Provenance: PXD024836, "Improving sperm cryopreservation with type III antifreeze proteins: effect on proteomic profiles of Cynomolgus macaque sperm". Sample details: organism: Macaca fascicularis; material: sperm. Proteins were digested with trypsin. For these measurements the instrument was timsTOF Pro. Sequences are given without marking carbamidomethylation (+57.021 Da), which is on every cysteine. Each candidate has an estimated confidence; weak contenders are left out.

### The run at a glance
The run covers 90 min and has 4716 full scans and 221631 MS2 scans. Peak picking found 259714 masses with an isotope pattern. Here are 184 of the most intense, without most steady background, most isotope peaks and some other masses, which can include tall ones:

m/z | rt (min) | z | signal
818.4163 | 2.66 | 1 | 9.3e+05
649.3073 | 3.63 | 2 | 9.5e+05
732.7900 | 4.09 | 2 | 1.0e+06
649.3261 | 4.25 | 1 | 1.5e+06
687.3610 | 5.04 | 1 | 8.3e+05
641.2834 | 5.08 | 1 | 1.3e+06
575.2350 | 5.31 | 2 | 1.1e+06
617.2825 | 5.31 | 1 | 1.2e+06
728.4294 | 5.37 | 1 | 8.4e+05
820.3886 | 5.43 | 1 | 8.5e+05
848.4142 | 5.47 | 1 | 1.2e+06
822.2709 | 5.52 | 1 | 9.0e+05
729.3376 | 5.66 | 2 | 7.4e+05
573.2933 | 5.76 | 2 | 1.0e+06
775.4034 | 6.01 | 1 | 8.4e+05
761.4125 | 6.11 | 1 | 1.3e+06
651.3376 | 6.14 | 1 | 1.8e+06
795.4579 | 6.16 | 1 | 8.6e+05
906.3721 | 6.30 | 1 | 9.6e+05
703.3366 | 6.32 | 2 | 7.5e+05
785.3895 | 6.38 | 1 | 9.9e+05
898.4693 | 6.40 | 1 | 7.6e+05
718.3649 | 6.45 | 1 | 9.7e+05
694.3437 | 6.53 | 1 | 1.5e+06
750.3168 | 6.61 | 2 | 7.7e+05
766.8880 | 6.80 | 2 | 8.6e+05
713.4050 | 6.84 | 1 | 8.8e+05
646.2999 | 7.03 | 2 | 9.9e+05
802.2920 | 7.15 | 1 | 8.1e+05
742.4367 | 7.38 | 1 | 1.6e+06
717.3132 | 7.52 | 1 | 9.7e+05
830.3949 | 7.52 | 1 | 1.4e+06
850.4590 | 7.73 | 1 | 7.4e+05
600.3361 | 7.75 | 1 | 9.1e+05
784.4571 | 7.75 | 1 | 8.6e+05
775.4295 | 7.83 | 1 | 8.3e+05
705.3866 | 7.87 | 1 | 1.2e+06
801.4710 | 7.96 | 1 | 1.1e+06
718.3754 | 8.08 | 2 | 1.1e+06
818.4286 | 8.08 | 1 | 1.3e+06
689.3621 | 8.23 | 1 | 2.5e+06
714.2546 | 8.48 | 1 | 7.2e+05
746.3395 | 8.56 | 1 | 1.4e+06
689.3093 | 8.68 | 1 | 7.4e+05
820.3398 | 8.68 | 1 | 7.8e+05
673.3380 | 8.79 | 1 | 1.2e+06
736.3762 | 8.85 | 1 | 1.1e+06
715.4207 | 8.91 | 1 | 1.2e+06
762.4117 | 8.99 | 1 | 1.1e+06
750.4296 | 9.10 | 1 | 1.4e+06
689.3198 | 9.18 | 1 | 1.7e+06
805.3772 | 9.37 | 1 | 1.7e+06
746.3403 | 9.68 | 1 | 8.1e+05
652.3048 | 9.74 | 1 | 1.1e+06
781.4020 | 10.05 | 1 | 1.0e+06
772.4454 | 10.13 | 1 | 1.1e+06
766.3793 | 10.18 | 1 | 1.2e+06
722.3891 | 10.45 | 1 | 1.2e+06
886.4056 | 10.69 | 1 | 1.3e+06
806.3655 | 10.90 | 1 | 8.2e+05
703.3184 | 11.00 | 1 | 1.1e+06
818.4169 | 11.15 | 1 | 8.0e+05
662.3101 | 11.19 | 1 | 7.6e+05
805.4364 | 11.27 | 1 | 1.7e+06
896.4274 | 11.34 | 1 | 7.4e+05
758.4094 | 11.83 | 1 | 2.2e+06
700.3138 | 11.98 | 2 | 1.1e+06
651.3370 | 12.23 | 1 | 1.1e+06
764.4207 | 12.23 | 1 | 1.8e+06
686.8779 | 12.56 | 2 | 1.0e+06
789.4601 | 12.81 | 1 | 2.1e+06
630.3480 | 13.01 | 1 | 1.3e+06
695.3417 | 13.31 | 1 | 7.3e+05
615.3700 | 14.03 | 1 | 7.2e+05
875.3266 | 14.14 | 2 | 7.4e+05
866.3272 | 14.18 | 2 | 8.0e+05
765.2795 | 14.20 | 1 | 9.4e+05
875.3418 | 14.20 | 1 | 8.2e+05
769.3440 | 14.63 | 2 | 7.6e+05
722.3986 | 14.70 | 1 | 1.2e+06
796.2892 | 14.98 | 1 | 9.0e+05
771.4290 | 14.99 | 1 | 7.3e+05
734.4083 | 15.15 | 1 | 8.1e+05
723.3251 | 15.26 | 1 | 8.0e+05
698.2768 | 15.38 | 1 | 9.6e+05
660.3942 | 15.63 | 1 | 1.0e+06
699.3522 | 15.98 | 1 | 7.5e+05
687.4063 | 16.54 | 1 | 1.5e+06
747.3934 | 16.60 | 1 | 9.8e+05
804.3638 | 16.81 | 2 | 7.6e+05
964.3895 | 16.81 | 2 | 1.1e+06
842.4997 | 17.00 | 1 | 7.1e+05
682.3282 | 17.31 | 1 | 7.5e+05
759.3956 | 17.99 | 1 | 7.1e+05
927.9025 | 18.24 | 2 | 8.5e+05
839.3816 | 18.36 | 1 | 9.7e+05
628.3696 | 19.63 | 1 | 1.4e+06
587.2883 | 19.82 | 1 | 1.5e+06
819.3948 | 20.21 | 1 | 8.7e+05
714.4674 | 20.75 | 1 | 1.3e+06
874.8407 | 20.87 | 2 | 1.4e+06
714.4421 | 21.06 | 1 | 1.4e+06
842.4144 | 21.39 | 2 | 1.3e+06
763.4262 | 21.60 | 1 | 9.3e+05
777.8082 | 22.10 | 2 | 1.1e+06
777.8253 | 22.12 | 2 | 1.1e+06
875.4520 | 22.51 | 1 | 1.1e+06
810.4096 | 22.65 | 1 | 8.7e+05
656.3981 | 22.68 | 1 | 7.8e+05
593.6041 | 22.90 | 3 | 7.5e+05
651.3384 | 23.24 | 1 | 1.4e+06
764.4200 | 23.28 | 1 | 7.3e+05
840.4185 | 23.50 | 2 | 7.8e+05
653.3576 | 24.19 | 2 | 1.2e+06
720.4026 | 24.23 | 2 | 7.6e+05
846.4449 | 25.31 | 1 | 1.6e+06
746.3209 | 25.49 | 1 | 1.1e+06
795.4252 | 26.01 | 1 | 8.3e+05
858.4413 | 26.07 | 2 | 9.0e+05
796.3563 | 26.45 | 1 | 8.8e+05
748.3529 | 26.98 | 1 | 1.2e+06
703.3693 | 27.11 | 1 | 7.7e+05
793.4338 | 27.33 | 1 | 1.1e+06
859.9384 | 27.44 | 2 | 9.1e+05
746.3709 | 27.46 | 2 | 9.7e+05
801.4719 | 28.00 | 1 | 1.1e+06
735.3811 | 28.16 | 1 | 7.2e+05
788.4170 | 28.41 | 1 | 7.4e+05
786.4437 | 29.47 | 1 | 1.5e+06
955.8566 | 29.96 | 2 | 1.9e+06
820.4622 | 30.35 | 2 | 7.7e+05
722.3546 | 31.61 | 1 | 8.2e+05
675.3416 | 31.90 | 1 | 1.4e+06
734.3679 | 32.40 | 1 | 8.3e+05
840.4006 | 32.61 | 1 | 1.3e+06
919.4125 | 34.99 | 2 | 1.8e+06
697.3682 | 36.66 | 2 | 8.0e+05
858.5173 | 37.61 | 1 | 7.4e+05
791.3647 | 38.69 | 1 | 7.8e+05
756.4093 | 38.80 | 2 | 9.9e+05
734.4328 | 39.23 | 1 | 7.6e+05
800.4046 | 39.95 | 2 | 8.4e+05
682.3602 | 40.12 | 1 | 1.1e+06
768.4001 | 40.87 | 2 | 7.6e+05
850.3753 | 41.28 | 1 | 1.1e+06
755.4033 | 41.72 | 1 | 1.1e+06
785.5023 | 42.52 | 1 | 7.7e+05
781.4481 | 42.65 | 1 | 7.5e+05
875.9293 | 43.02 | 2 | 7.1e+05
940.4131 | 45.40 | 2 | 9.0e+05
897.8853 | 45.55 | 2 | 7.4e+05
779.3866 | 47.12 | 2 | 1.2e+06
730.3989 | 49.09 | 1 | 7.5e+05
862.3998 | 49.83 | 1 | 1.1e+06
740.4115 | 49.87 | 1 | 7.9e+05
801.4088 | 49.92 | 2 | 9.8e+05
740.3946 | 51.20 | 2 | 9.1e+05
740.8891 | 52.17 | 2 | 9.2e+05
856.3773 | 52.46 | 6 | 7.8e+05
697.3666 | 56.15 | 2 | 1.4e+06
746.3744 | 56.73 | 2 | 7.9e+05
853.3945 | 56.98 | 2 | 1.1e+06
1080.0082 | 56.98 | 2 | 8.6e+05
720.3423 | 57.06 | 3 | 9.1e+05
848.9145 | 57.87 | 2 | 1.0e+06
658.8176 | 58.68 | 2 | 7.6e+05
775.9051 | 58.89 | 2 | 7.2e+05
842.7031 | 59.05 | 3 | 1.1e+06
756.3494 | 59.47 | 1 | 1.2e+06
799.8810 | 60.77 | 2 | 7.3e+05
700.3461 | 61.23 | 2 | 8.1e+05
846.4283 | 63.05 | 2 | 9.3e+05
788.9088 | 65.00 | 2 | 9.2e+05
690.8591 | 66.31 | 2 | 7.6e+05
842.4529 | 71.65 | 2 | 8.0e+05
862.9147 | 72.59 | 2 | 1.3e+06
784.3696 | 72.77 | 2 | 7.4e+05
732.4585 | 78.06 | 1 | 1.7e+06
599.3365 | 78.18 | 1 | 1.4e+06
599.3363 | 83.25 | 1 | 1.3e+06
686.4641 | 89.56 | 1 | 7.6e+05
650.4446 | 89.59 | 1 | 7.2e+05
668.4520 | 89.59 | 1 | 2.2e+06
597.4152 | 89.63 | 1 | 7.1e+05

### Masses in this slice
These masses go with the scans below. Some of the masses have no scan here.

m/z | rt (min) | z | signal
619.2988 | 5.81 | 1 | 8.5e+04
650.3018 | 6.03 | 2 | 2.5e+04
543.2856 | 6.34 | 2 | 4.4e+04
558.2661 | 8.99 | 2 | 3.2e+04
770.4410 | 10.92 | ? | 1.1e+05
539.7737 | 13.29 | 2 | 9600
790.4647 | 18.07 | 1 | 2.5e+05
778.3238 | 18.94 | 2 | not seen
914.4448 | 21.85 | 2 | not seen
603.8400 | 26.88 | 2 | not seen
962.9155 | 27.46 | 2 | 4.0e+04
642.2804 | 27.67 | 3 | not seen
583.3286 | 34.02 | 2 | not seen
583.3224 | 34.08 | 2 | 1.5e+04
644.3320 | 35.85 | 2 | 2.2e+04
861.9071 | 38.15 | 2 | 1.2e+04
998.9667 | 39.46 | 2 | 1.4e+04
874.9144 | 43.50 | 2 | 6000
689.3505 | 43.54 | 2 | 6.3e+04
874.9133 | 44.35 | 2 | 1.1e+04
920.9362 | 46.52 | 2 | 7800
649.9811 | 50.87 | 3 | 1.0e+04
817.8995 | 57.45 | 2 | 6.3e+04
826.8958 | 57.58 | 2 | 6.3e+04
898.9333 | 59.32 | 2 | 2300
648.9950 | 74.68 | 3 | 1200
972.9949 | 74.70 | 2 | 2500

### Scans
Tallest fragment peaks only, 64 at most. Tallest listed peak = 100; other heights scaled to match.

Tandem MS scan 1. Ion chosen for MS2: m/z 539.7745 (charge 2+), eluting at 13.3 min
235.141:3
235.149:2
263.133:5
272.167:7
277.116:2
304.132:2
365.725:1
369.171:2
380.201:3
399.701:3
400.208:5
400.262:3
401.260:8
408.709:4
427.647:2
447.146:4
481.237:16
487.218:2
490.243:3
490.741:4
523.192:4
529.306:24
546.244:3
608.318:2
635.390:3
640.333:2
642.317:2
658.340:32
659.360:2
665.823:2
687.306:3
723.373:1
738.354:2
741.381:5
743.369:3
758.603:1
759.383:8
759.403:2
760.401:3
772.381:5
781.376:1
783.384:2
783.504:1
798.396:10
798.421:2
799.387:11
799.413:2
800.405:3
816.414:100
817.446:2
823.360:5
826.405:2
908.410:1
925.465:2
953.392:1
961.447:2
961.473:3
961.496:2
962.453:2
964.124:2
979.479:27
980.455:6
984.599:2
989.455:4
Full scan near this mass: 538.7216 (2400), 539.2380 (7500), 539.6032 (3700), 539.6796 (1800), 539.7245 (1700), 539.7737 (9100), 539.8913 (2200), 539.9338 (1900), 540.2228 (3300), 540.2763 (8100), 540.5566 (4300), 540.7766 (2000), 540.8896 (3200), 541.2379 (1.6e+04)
Proposed sequence: VYGTEEKPR
Probability correct: 99%
Lower-ranked matches: none close
Marked peaks: y2 +PR (272.167); y3 +K (400.262); y4 +E (529.306); y5 +E (658.340); y6 +T (759.403); y6++ (380.201); y7 +G (816.414); y7++ (408.709); y8 +Y (979.479); y8++ (490.243); b2 +VY (263.133); y5-H2O (640.333); y6-H2O (741.381); y7-H2O (798.421); y7-NH3 (799.387); y7-H2O++ (399.701); y8-H2O (961.473); y8-NH3 (962.453); y8-H2O++ (481.237); a2 (235.141); y8++ iso1 (490.741)

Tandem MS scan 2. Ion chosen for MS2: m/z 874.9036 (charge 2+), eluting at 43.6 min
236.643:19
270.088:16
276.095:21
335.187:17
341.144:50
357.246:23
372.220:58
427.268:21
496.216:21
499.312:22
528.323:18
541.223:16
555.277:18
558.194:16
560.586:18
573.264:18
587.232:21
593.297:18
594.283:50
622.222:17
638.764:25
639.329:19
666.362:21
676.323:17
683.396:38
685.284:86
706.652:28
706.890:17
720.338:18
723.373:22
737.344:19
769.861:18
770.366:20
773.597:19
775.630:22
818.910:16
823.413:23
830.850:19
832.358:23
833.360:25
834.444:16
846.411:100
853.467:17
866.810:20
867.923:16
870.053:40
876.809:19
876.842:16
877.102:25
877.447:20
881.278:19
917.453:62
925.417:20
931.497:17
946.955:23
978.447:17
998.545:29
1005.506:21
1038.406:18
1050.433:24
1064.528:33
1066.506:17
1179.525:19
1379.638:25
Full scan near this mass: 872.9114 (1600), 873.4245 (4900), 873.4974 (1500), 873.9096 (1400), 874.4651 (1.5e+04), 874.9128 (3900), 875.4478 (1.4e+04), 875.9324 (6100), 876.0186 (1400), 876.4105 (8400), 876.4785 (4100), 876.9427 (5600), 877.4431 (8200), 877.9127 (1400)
Proposed sequence: [+26.0157]-LGDNCVFAPADVTSEK
Probability correct: 35%
Lower-ranked matches: none close
Marked peaks: y8 (846.411); y9 +A (917.453); y10 +F (1064.528); b6 (685.284); b7 +F (832.358)

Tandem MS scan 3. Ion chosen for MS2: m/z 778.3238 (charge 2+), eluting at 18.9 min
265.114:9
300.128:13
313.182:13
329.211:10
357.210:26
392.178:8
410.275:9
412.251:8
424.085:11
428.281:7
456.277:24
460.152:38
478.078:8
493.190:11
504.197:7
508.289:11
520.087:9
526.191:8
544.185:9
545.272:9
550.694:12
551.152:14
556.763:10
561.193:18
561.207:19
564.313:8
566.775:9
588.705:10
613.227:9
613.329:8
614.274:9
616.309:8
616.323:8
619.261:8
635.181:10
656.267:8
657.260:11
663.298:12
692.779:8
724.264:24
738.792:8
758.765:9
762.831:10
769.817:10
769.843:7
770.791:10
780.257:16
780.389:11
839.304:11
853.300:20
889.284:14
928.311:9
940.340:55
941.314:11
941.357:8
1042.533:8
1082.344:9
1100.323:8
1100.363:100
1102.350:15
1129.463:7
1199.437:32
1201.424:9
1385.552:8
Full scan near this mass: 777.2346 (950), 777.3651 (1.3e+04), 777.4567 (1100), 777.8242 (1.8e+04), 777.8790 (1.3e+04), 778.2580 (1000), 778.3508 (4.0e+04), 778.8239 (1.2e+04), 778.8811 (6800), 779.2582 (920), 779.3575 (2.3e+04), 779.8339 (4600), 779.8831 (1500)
Proposed sequence: ATALVCSEYTCSGH
Probability correct: 99%
Lower-ranked matches: none close
Marked peaks: y3 +SGH (300.128); y4 +C (460.152); y5 +T (561.207); y6 +Y (724.264); y7 +E (853.300); y8 +S (940.340); y9 +C (1100.363); y9++ (550.694); y10 +V (1199.437); b4 (357.210); b5 +V (456.277); b6 +C (616.309); y9-H2O (1082.344); a5 (428.281); p-NH3++ (769.817)

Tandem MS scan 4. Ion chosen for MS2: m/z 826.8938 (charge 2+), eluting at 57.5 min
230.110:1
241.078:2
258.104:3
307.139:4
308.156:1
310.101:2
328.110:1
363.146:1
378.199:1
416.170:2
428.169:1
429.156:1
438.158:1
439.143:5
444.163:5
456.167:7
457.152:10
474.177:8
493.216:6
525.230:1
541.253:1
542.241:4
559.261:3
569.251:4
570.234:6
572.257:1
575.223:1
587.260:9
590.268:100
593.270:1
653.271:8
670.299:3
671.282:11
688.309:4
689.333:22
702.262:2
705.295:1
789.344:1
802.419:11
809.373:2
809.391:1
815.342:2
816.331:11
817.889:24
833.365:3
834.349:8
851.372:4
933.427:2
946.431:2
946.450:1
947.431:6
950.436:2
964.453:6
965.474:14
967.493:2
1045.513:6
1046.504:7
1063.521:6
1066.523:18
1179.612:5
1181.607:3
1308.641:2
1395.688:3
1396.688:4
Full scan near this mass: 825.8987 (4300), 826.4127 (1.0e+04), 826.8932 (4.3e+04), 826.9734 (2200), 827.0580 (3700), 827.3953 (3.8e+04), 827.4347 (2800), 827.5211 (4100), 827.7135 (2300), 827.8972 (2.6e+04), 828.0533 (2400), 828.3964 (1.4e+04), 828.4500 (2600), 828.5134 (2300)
Proposed sequence: QESEITYLVPWCK
Probability correct: 99%
Lower-ranked matches: none close
Marked peaks: y2 +CK (307.139); y3 +W (493.216); y4 +P (590.268); y5 +V (689.333); y6 +L (802.419); y7 +Y (965.474); y8 +T (1066.523); y9 +I (1179.612); y10 +E (1308.641); y11 +S (1395.688); b2 +QE (258.104); b4 +SE (474.177); b5 +I (587.260); b6 +T (688.309); b7 +Y (851.372); b8 +L (964.453); b9 +V (1063.521); y4-H2O (572.257); b2-NH3 (241.078); b3-NH3 (328.110); b4-H2O (456.167); b4-NH3 (457.152); b5-H2O (569.251); b5-NH3 (570.234); b6-H2O (670.299); b6-NH3 (671.282); b7-H2O (833.365); b7-NH3 (834.349); b8-H2O (946.450); b8-NH3 (947.431); b9-H2O (1045.513); b9-NH3 (1046.504); a2 (230.110); a5 (559.261); p-H2O++ (817.889); int(ITY) (378.199); int(PWC) (444.163); y11 iso1 (1396.688)

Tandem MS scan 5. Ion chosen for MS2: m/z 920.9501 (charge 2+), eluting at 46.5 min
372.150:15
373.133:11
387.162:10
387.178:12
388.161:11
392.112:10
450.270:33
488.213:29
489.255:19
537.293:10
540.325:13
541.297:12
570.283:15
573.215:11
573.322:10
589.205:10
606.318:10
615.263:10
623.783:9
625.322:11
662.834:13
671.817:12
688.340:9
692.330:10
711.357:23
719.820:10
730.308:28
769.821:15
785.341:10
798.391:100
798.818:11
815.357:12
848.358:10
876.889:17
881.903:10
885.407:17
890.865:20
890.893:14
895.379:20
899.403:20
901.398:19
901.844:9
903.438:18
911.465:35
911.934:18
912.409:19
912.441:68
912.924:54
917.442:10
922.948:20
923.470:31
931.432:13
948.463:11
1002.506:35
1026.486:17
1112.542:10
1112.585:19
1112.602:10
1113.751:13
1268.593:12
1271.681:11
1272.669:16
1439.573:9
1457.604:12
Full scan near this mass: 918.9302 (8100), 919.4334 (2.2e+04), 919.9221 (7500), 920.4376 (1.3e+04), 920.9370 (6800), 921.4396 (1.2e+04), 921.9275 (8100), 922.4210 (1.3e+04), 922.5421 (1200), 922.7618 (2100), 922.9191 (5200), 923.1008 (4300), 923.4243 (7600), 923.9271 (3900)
Proposed sequence: MLENQNSLLSSSSGVFK
Probability correct: 90%
Lower-ranked matches: none close
Marked peaks: y4 (450.270); y5 +S (537.293); y7 +SS (711.357); y8 +S (798.391); y9 +L (911.465); b4 (488.213); b6 +QN (730.308); y6-H2O (606.318); b8-H2O (912.409); b9-NH3 (1026.486); b10-H2O (1112.542); p-H2O++ (911.934); p-NH3++ (912.441)

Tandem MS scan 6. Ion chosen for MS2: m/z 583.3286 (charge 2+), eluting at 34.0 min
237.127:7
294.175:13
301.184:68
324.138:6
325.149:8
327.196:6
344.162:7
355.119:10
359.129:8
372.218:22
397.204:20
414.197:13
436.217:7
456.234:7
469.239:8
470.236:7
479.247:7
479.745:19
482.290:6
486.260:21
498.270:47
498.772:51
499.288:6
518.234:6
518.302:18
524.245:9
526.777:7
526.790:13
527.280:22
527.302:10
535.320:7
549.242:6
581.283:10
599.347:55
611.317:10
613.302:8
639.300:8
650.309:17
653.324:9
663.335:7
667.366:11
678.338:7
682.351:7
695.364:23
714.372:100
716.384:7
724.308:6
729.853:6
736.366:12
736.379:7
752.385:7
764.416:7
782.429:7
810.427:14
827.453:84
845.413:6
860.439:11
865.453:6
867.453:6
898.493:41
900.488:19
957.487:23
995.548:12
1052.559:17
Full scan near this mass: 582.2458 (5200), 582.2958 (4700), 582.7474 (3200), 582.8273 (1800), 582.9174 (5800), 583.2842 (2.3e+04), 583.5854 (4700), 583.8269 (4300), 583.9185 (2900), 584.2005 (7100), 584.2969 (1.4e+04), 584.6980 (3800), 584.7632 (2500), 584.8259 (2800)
Proposed sequence: LGPALDLNAPGK
Probability correct: 99%
Lower-ranked matches: none close
Marked peaks: y3 +PGK (301.184); y4 +A (372.218); y5 +N (486.260); y6 +L (599.347); y7 +D (714.372); y8 +L (827.453); y9 +A (898.493); y10 +P (995.548); y10++ (498.270); y11 +G (1052.559); y11++ (526.790); b9 (865.453); y5-NH3 (469.239); y8-NH3 (810.427); int(PALD) (397.204); int(DLNA) (414.197); y10++ iso1 (498.772)

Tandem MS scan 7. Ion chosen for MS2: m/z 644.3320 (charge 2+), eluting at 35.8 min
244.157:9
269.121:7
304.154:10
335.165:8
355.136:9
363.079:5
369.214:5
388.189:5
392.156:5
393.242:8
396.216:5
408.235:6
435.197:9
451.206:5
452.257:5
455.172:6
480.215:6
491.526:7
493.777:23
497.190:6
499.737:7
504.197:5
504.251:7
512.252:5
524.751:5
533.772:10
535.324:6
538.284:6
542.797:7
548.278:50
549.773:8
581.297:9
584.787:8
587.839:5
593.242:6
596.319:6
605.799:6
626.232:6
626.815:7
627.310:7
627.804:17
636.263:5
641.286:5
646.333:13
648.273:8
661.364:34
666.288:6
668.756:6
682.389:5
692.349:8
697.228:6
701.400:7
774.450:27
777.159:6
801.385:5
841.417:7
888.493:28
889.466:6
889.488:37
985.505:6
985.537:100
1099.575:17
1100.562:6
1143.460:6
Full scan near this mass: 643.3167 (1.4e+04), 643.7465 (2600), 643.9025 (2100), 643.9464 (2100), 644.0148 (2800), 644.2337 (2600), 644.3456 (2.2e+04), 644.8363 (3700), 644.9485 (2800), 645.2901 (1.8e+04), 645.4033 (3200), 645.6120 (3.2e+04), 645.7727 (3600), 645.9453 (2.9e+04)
Proposed sequence: STNPNLLLMER
Probability correct: 99%
Lower-ranked matches: none close
Marked peaks: y2 +ER (304.154); y3 +M (435.197); y4 +L (548.278); y5 +L (661.364); y6 +L (774.450); y7 +N (888.493); y8 +P (985.537); y9 +N (1099.575); b6 (627.310); b5-NH3 (497.190); int(PNLLLM) (682.389)

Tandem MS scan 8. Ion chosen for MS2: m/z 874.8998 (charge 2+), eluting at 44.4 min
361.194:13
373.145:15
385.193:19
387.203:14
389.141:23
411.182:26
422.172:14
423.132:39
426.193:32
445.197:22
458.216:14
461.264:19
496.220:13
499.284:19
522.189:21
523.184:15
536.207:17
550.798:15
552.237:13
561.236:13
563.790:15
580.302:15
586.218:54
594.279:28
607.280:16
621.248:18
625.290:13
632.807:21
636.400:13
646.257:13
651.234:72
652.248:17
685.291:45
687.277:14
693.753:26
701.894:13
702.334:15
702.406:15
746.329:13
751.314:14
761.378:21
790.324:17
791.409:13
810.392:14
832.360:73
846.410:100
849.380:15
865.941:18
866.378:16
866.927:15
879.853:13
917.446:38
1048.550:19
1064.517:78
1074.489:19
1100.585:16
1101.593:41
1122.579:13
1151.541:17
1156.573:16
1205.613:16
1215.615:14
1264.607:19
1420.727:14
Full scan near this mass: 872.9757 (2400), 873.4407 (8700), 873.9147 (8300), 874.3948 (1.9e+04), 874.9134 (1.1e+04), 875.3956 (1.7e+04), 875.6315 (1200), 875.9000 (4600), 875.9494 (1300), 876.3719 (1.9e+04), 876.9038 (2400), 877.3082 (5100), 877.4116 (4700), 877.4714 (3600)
Proposed sequence: [+26.0157]-LGDNCVFAPADVTSEK
Probability correct: 40%
Lower-ranked matches: none close
Marked peaks: y8 (846.410); y9 +A (917.446); y10 +F (1064.517); b4 (426.193); b5 +C (586.218); b6 +V (685.291); b7 +F (832.360)

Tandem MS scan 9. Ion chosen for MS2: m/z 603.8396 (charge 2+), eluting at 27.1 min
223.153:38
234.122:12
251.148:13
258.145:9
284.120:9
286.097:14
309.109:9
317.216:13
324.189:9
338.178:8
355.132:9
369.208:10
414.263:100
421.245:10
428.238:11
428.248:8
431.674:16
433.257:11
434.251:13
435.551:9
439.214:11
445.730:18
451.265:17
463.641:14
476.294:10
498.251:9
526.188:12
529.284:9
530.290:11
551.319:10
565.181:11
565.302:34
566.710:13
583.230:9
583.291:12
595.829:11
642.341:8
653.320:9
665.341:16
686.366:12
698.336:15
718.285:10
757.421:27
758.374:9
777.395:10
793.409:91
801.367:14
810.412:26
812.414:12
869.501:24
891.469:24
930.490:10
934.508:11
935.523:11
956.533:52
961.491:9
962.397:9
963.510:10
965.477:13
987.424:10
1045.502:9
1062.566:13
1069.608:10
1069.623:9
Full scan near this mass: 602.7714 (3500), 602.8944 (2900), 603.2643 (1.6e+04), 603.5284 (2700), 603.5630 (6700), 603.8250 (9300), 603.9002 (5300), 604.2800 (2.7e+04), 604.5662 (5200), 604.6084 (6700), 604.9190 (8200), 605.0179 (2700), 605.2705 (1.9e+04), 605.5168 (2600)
Proposed sequence: HISLNIDPAVK
Probability correct: 99%
Lower-ranked matches: none close
Marked peaks: y3 +AVK (317.216); y4 +P (414.263); y5 +D (529.284); y8 +LNI (869.501); y9 +S (956.533); y10 +I (1069.623); b2 +HI (251.148); b3 +S (338.178); b4 +L (451.265); b5 +N (565.302); b7 +ID (793.409); b8++ +P (445.730); b9 +A (961.491); b4-H2O (433.257); a2 (223.153); int(DPA) (284.120); int(ISLN) (428.248)

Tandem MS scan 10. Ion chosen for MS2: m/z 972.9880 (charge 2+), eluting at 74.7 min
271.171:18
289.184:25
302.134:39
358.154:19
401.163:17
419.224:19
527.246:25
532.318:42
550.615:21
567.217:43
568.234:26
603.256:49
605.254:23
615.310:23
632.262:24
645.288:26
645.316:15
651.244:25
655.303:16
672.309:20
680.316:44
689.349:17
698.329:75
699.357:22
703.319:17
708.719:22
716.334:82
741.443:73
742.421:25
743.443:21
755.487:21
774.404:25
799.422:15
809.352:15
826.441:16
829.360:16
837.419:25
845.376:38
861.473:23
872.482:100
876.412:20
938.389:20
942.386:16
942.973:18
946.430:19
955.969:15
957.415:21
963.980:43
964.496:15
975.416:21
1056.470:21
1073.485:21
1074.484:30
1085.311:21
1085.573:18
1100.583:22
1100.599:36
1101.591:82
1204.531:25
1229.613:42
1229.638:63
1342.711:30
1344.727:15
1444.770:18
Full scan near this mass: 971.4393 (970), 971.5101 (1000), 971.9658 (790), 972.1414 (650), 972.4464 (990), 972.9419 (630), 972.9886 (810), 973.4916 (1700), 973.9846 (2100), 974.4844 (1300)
Proposed sequence: AEAETTLEEVMPILEAAK
Probability correct: 90%
Lower-ranked matches: none close
Marked peaks: y3 +AAK (289.184); y7 (741.443); y8 +M (872.482); y10 +EV (1100.599); y11 +E (1229.638); y11++ (615.310); y12 +L (1342.711); y15++ +ETT (837.419); b4 (401.163); b6 +TT (603.256); b7 +L (716.334); b8 +E (845.376); b10 +EV (1073.485); b11 +M (1204.531); y3-H2O (271.171); b7-H2O (698.329); p-H2O++ (963.980); int(AET) (302.134)

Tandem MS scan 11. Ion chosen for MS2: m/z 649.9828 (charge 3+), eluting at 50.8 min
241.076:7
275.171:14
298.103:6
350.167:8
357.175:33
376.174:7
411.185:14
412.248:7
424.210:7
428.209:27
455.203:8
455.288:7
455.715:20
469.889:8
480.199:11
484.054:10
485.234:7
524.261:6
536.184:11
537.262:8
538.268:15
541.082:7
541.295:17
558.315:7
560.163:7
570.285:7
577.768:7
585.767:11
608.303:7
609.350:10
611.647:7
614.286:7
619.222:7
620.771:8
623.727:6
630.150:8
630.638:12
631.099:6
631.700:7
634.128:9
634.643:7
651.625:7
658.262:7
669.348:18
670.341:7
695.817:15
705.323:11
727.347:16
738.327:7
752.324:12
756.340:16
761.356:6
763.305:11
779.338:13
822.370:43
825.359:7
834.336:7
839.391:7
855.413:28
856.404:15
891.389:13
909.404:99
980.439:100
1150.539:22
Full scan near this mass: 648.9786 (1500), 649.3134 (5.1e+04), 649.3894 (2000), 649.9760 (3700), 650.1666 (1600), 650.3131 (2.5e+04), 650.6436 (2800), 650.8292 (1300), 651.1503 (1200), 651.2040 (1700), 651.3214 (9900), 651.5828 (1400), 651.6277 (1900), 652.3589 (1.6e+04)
Proposed sequence: VQEAIQEGIASAT[-18.0106]MFDGAK
Probability correct: 75%
Lower-ranked matches: none close
Marked peaks: y3 +GAK (275.171); y5 +FD (537.262); y7++ +T[-18.0106]M (376.174); y8 +A (822.370); y9 +S (909.404); y9++ (455.203); y10 +A (980.439); y12 +GI (1150.539); b3 +VQE (357.175); b4 +A (428.209); b5 +I (541.295); b6 +Q (669.348); b8 +EG (855.413); y9-H2O (891.389); y11-H2O++ (538.268); y14-NH3++ (695.817); b4-NH3 (411.185); b5-NH3 (524.261)

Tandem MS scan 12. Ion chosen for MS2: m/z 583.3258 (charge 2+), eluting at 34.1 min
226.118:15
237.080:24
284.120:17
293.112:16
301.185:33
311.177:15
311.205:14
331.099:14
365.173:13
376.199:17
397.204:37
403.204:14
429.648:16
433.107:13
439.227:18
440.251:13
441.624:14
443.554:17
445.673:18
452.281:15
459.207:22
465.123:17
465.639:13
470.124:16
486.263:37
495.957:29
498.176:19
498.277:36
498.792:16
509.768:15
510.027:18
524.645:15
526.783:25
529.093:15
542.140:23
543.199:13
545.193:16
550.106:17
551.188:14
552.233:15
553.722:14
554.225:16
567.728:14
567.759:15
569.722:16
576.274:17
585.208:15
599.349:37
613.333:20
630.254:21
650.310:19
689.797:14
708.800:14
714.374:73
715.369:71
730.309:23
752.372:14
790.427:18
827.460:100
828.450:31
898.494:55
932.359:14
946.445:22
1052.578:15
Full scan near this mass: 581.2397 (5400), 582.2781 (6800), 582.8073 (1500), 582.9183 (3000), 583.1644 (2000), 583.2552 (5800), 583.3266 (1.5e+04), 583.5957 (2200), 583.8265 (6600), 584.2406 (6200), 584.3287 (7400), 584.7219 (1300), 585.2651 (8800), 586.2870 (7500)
The same precursor as scan 6 and at about the same time. Recurring here: that scan's y5, y6, y7, y8, y9, y10++, y11 and y11++.
Proposed sequence: LGPALDLNAPGK
Probability correct: 99%
Lower-ranked matches: none close
Marked peaks: y3 +PGK (301.185); y5 +NA (486.263); y6 +L (599.349); y7 +D (714.374); y8 +L (827.460); y9 +A (898.494); y10++ +P (498.277); y11 +G (1052.578); y11++ (526.783); b5 (452.281); int(GPA) (226.118); int(PALD) (397.204)

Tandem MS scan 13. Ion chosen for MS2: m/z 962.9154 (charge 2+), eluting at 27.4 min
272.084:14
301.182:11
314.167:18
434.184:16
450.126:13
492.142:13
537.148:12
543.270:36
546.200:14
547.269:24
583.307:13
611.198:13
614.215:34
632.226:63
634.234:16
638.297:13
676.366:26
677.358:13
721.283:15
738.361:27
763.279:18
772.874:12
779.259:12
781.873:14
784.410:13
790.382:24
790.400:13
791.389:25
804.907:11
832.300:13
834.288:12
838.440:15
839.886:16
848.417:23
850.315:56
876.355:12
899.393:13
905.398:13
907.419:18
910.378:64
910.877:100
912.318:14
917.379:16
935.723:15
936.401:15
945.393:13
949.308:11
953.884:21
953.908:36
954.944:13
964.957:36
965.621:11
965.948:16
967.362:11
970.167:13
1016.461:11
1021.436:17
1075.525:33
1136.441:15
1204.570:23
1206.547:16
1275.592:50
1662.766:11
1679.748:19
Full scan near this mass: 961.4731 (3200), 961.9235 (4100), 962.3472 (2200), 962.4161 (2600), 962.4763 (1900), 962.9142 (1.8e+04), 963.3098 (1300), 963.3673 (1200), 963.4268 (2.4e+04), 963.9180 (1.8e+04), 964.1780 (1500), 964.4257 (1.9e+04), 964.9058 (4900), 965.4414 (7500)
Proposed sequence: SCDSSLAELGDDKLGDDK
Probability correct: 90%
Lower-ranked matches: none close
Marked peaks: y4 (434.184); y5 +L (547.269); y7 +DK (790.400); y8 +D (905.398); y10 +LG (1075.525); y11 +E (1204.570); y12 +A (1275.592); y12++ (638.297); y14++ +SL (738.361); y15++ +S (781.873); b4 (450.126); b5 +S (537.148); b7 +LA (721.283); b8 +E (850.315); y15-H2O++ (772.874); y17-NH3++ (910.877); b6-H2O (632.226); b8-H2O (832.300); b9-H2O (945.393); p-H2O++ (953.908); int(LAE) (314.167)

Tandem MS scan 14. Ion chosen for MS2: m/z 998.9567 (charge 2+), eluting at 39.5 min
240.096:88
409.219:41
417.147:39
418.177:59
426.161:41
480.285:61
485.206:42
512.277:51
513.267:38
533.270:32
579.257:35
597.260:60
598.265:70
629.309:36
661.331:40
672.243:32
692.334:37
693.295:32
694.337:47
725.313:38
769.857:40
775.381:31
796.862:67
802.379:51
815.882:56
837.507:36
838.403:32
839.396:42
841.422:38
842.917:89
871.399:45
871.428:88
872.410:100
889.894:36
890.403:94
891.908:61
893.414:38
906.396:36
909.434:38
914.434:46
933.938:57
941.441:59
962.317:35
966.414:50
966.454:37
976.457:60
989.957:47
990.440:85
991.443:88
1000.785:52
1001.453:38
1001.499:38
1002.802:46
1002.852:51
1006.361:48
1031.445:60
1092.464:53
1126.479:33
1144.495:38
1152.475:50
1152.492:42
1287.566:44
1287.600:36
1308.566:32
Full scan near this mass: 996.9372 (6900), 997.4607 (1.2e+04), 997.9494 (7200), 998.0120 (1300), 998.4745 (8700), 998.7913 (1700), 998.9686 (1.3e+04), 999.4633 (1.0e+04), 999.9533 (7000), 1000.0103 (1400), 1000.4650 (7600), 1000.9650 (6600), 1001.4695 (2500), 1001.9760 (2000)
Proposed sequence: AFSQYLQQCPFDEHVK
Probability correct: 80%
Lower-ranked matches: none close
Marked peaks: y4 (512.277); y7 +PFD (871.428); y8 +C (1031.445); y10 +QQ (1287.566); y14++ (889.894); b5 (597.260); b7 +LQ (838.403); b8 +Q (966.454); b9 +C (1126.479); b5-H2O (579.257); b6-H2O (692.334); p-H2O++ (989.957); p-NH3++ (990.440)

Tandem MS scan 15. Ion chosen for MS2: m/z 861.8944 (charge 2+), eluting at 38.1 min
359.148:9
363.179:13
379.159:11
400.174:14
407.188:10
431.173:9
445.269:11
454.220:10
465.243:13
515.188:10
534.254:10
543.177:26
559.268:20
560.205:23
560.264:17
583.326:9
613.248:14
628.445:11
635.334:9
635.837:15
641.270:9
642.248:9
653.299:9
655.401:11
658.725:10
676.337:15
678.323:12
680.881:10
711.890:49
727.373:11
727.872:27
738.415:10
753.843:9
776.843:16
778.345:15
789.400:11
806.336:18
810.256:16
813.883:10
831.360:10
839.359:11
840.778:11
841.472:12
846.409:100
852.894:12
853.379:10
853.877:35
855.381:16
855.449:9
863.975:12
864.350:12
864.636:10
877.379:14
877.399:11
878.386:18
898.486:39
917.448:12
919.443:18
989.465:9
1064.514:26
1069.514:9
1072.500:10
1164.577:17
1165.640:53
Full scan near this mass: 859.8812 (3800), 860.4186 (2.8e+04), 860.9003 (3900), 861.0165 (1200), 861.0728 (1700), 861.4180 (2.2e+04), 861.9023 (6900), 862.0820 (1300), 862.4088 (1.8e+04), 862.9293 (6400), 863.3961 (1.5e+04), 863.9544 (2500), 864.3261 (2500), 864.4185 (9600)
Proposed sequence: LGDNCVFAPADVTSEK
Probability correct: 90%
Lower-ranked matches: none close
Marked peaks: y3 +SEK (363.179); y6 +DVT (678.323); y8 +PA (846.409); y9 +A (917.448); y10 +F (1064.514); y14++ (776.843); b4 (400.174); b5 +C (560.205); b7 +VF (806.336); b8 +A (877.379); y12-H2O++ (653.299); b5-NH3 (543.177); b6-H2O (641.270); b6-NH3 (642.248); a7 (778.345); p-H2O++ (852.894); p-NH3++ (853.379)

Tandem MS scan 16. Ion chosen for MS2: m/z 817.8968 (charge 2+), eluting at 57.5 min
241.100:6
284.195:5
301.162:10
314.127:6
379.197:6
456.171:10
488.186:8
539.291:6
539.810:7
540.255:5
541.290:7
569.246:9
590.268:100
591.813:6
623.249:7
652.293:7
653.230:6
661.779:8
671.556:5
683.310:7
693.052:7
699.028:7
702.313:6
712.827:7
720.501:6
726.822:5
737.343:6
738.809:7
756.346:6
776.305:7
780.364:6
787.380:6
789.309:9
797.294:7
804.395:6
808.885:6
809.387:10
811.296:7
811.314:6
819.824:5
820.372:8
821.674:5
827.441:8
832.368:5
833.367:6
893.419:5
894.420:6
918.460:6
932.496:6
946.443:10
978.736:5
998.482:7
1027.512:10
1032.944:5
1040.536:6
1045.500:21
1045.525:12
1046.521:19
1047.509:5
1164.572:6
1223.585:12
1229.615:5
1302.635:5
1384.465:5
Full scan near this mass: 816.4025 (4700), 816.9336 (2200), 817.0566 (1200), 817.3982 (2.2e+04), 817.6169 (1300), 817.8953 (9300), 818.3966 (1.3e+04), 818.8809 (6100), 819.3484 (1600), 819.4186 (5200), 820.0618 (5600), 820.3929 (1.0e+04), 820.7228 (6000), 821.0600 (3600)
Proposed sequence: no confident match

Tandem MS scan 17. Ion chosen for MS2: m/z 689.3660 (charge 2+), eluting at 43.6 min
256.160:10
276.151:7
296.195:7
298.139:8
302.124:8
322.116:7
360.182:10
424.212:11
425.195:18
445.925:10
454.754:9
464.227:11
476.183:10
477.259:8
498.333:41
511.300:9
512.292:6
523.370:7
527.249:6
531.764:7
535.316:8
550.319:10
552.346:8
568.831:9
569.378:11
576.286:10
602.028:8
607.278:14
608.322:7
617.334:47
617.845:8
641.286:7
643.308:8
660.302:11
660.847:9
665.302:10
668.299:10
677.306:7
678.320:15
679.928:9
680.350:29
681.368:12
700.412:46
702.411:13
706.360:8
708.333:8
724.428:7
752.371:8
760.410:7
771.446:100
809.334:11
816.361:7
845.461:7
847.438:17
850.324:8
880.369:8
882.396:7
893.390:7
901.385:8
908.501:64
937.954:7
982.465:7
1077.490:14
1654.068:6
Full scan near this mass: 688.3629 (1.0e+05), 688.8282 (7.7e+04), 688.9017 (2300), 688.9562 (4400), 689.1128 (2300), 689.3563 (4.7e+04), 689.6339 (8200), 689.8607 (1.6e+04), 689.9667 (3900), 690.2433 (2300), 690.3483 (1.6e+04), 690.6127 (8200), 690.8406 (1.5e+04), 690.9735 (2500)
Proposed sequence: GSPDIHAMAPLIR
Probability correct: 99%
Lower-ranked matches: none close
Marked peaks: y4 (498.333); y5 +A (569.378); y6 +M (700.412); y7 +A (771.446); y8 +H (908.501); y8++ (454.754); y9++ +I (511.300); y11++ +PD (617.334); y12++ +S (660.847); b6 (607.278); b7 +A (678.320); y5-NH3 (552.346); y11-H2O++ (608.322); b7-H2O (660.302); p-H2O++ (680.350); int(PDIHAM) (665.302)

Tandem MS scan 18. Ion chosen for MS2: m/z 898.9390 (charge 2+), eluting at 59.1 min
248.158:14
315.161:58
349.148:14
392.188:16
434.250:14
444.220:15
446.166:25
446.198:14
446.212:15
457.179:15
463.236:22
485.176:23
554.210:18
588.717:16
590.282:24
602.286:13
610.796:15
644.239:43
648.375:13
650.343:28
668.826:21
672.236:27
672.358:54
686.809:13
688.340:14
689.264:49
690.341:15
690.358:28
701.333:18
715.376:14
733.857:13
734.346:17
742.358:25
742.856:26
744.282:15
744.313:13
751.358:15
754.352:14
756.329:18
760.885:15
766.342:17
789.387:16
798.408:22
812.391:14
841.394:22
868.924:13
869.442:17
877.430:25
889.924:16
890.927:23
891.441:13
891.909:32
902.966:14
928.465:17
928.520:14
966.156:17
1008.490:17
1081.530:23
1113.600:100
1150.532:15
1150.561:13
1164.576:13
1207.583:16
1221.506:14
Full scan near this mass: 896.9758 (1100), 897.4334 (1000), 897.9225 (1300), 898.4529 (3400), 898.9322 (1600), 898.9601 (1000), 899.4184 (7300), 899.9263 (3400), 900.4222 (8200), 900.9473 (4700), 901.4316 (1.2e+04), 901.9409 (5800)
Proposed sequence: SNLFQGAAEETKSLMK[+43.0058]
Probability correct: 25%
Lower-ranked matches: none close
Marked peaks: y3 +LMK[+43.0058] (434.250); y8 (1008.490); y10 +AA (1150.561); y11 +G (1207.583); y14++ +LFQ (798.408); b3 +SNL (315.161); b5 +FQ (590.282); b8 +GAA (789.387); b4-H2O (444.220); b7-NH3 (701.333); p-H2O++ (889.924)

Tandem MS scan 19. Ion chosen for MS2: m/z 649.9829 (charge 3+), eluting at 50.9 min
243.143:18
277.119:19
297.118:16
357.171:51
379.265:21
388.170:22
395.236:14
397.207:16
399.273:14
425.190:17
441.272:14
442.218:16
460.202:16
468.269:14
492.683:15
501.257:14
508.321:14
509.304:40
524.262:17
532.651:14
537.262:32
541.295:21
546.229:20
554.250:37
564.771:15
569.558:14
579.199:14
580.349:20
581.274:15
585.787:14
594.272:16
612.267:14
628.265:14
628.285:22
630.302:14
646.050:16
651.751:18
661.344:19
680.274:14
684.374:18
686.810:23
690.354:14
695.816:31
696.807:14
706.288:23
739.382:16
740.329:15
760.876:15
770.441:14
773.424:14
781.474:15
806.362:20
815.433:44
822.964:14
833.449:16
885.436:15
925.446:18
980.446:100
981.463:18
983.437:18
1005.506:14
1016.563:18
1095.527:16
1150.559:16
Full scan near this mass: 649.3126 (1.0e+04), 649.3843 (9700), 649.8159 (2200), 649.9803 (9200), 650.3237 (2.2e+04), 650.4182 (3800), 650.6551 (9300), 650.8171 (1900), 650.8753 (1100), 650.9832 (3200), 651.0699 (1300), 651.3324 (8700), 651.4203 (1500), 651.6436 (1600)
Proposed sequence: none found

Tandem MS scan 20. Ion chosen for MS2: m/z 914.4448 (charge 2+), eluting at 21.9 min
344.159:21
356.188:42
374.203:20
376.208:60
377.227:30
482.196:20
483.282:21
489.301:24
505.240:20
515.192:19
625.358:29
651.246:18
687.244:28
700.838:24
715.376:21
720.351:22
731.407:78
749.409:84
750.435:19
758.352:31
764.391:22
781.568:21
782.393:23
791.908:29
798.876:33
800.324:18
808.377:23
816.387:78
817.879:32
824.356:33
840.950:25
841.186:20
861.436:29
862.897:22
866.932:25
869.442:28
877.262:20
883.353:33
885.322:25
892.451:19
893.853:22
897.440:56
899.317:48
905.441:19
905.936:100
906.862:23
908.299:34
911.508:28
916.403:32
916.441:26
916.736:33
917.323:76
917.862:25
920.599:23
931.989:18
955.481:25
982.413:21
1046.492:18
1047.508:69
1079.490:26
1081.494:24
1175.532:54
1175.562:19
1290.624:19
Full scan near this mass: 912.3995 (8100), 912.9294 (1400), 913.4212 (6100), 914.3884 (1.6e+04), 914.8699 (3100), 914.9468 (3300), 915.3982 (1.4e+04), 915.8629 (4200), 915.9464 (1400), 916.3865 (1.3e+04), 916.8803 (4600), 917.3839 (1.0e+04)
Proposed sequence: PVTNQIECHPYLTQK
Probability correct: 55%
Lower-ranked matches: none close
Marked peaks: y3 +TQK (376.208); y4 +L (489.301); y6 +PY (749.409); y8 +CH (1046.492); y9 +E (1175.562); y13++ (816.387); b7 (782.393); b9 +CH (1079.490); y6-H2O (731.407); y7-NH3 (869.442); b7-H2O (764.391); p-H2O++ (905.441); p-NH3++ (905.936); int(NQI) (356.188); int(PYL) (374.203)

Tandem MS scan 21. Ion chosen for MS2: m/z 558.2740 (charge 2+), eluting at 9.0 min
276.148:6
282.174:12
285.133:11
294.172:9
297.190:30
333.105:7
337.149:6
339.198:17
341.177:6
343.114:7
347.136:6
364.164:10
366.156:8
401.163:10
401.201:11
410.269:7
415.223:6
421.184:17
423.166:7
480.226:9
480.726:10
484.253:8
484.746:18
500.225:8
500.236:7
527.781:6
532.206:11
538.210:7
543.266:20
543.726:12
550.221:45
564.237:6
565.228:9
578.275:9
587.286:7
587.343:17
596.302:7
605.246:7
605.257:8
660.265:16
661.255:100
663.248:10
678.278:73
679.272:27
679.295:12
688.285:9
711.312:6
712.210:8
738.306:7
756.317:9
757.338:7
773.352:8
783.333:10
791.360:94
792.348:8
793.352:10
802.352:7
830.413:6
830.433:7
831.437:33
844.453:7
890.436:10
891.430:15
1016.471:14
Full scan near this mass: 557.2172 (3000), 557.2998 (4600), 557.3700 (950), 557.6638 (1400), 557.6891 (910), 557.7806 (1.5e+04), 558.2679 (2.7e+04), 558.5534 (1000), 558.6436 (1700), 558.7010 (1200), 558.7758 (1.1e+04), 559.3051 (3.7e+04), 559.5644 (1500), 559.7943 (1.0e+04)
Proposed sequence: VGS[-18.0106]VLQEGCGK
Probability correct: 90%
Lower-ranked matches: none close
Marked peaks: y3 +CGK (364.164); y4 +G (421.184); y5 +E (550.221); y6 +Q (678.278); y7 +L (791.360); y8 +V (890.436); y9++ +S[-18.0106] (480.226); y10 +G (1016.471); y3-NH3 (347.136); y5-H2O (532.206); y6-H2O (660.265); y6-NH3 (661.255); y7-H2O (773.352); y10-NH3++ (500.236); int(GS[-18.0106]VL) (339.198); y9++ iso1 (480.726)

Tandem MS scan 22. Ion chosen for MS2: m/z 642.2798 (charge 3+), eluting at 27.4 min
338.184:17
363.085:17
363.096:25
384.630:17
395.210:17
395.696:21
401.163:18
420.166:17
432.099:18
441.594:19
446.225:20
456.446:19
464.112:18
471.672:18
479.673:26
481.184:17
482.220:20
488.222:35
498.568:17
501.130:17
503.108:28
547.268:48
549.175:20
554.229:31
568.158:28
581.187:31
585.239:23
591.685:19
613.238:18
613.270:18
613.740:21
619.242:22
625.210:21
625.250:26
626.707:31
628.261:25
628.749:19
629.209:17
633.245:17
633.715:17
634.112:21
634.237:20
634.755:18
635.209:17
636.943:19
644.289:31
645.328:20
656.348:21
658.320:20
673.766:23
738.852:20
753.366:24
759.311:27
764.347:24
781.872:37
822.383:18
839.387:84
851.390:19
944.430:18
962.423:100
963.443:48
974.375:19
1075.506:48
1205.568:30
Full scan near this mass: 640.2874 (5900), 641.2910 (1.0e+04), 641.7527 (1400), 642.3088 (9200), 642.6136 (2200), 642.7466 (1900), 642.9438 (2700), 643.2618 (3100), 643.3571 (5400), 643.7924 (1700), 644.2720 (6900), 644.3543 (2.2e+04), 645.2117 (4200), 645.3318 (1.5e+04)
The same neutral mass as scan 13, in a different charge state and at about the same time. Recurring here: that scan's y5, y10 and y15++.
Proposed sequence: SCDSSLAELGDDKLGDDK
Probability correct: 90%
Lower-ranked matches: none close
Marked peaks: y5 (547.268); y6++ +K (338.184); y7++ +D (395.696); y9 +GD (962.423); y10 +L (1075.506); y15++ (781.872); y16++ +D (839.387); y17+++ +C (613.270); b3 +SCD (363.096); y9-H2O (944.430)

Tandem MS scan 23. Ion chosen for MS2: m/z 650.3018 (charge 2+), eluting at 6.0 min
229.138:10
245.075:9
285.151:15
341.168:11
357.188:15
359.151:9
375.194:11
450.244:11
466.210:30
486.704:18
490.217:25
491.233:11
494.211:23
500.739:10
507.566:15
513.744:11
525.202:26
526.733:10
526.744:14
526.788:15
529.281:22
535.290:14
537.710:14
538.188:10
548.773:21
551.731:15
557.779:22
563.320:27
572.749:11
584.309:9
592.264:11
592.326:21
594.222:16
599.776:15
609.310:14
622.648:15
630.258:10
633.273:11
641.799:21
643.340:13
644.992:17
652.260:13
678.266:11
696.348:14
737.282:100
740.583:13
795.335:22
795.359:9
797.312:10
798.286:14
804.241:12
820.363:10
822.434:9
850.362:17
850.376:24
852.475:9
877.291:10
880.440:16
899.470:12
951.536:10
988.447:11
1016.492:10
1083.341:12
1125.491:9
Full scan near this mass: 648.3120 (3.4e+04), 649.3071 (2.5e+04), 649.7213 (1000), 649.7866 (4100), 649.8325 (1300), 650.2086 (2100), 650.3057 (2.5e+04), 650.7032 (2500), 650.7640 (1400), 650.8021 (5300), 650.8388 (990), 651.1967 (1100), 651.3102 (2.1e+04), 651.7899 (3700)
Proposed sequence: VVNHLSCDEAR
Probability correct: 99%
Lower-ranked matches: none close
Marked peaks: y3 +EAR (375.194); y4 +D (490.217); y6 +SC (737.282); y7 +L (850.376); y8++ +H (494.211); b4 (450.244); b5 +L (563.320); b10 (1125.491); y3-H2O (357.188); y10-NH3++ (592.264); p-NH3++ (641.799)

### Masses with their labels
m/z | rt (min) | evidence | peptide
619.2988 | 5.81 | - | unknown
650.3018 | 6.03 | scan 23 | VVNHLSCDEAR
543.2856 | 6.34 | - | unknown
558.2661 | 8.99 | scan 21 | VGS[-18.0106]VLQEGCGK
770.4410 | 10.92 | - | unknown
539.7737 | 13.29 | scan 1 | VYGTEEKPR
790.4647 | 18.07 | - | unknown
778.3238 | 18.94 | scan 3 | ATALVCSEYTCSGH
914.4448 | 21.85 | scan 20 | PVTNQIECHPYLTQK (uncertain)
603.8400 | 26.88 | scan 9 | HISLNIDPAVK
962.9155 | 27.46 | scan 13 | SCDSSLAELGDDKLGDDK
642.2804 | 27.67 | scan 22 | SCDSSLAELGDDKLGDDK
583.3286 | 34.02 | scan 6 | LGPALDLNAPGK
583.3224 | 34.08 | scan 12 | LGPALDLNAPGK
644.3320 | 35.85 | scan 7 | STNPNLLLMER
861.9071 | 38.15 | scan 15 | LGDNCVFAPADVTSEK
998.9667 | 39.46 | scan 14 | AFSQYLQQCPFDEHVK (uncertain)
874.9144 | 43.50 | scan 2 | [+26.0157]-LGDNCVFAPADVTSEK (only a guess)
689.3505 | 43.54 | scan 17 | GSPDIHAMAPLIR
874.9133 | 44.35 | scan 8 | [+26.0157]-LGDNCVFAPADVTSEK (only a guess)
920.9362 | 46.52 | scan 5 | MLENQNSLLSSSSGVFK
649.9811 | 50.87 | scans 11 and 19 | VQEAIQEGIASAT[-18.0106]MFDGAK (uncertain)
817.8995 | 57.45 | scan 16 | unknown
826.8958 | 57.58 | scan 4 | QESEITYLVPWCK
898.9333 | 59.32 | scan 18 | SNLFQGAAEETKSLMK[+43.0058] (only a guess)
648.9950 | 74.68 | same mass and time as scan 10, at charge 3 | AEAETTLEEVMPILEAAK
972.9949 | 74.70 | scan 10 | AEAETTLEEVMPILEAAK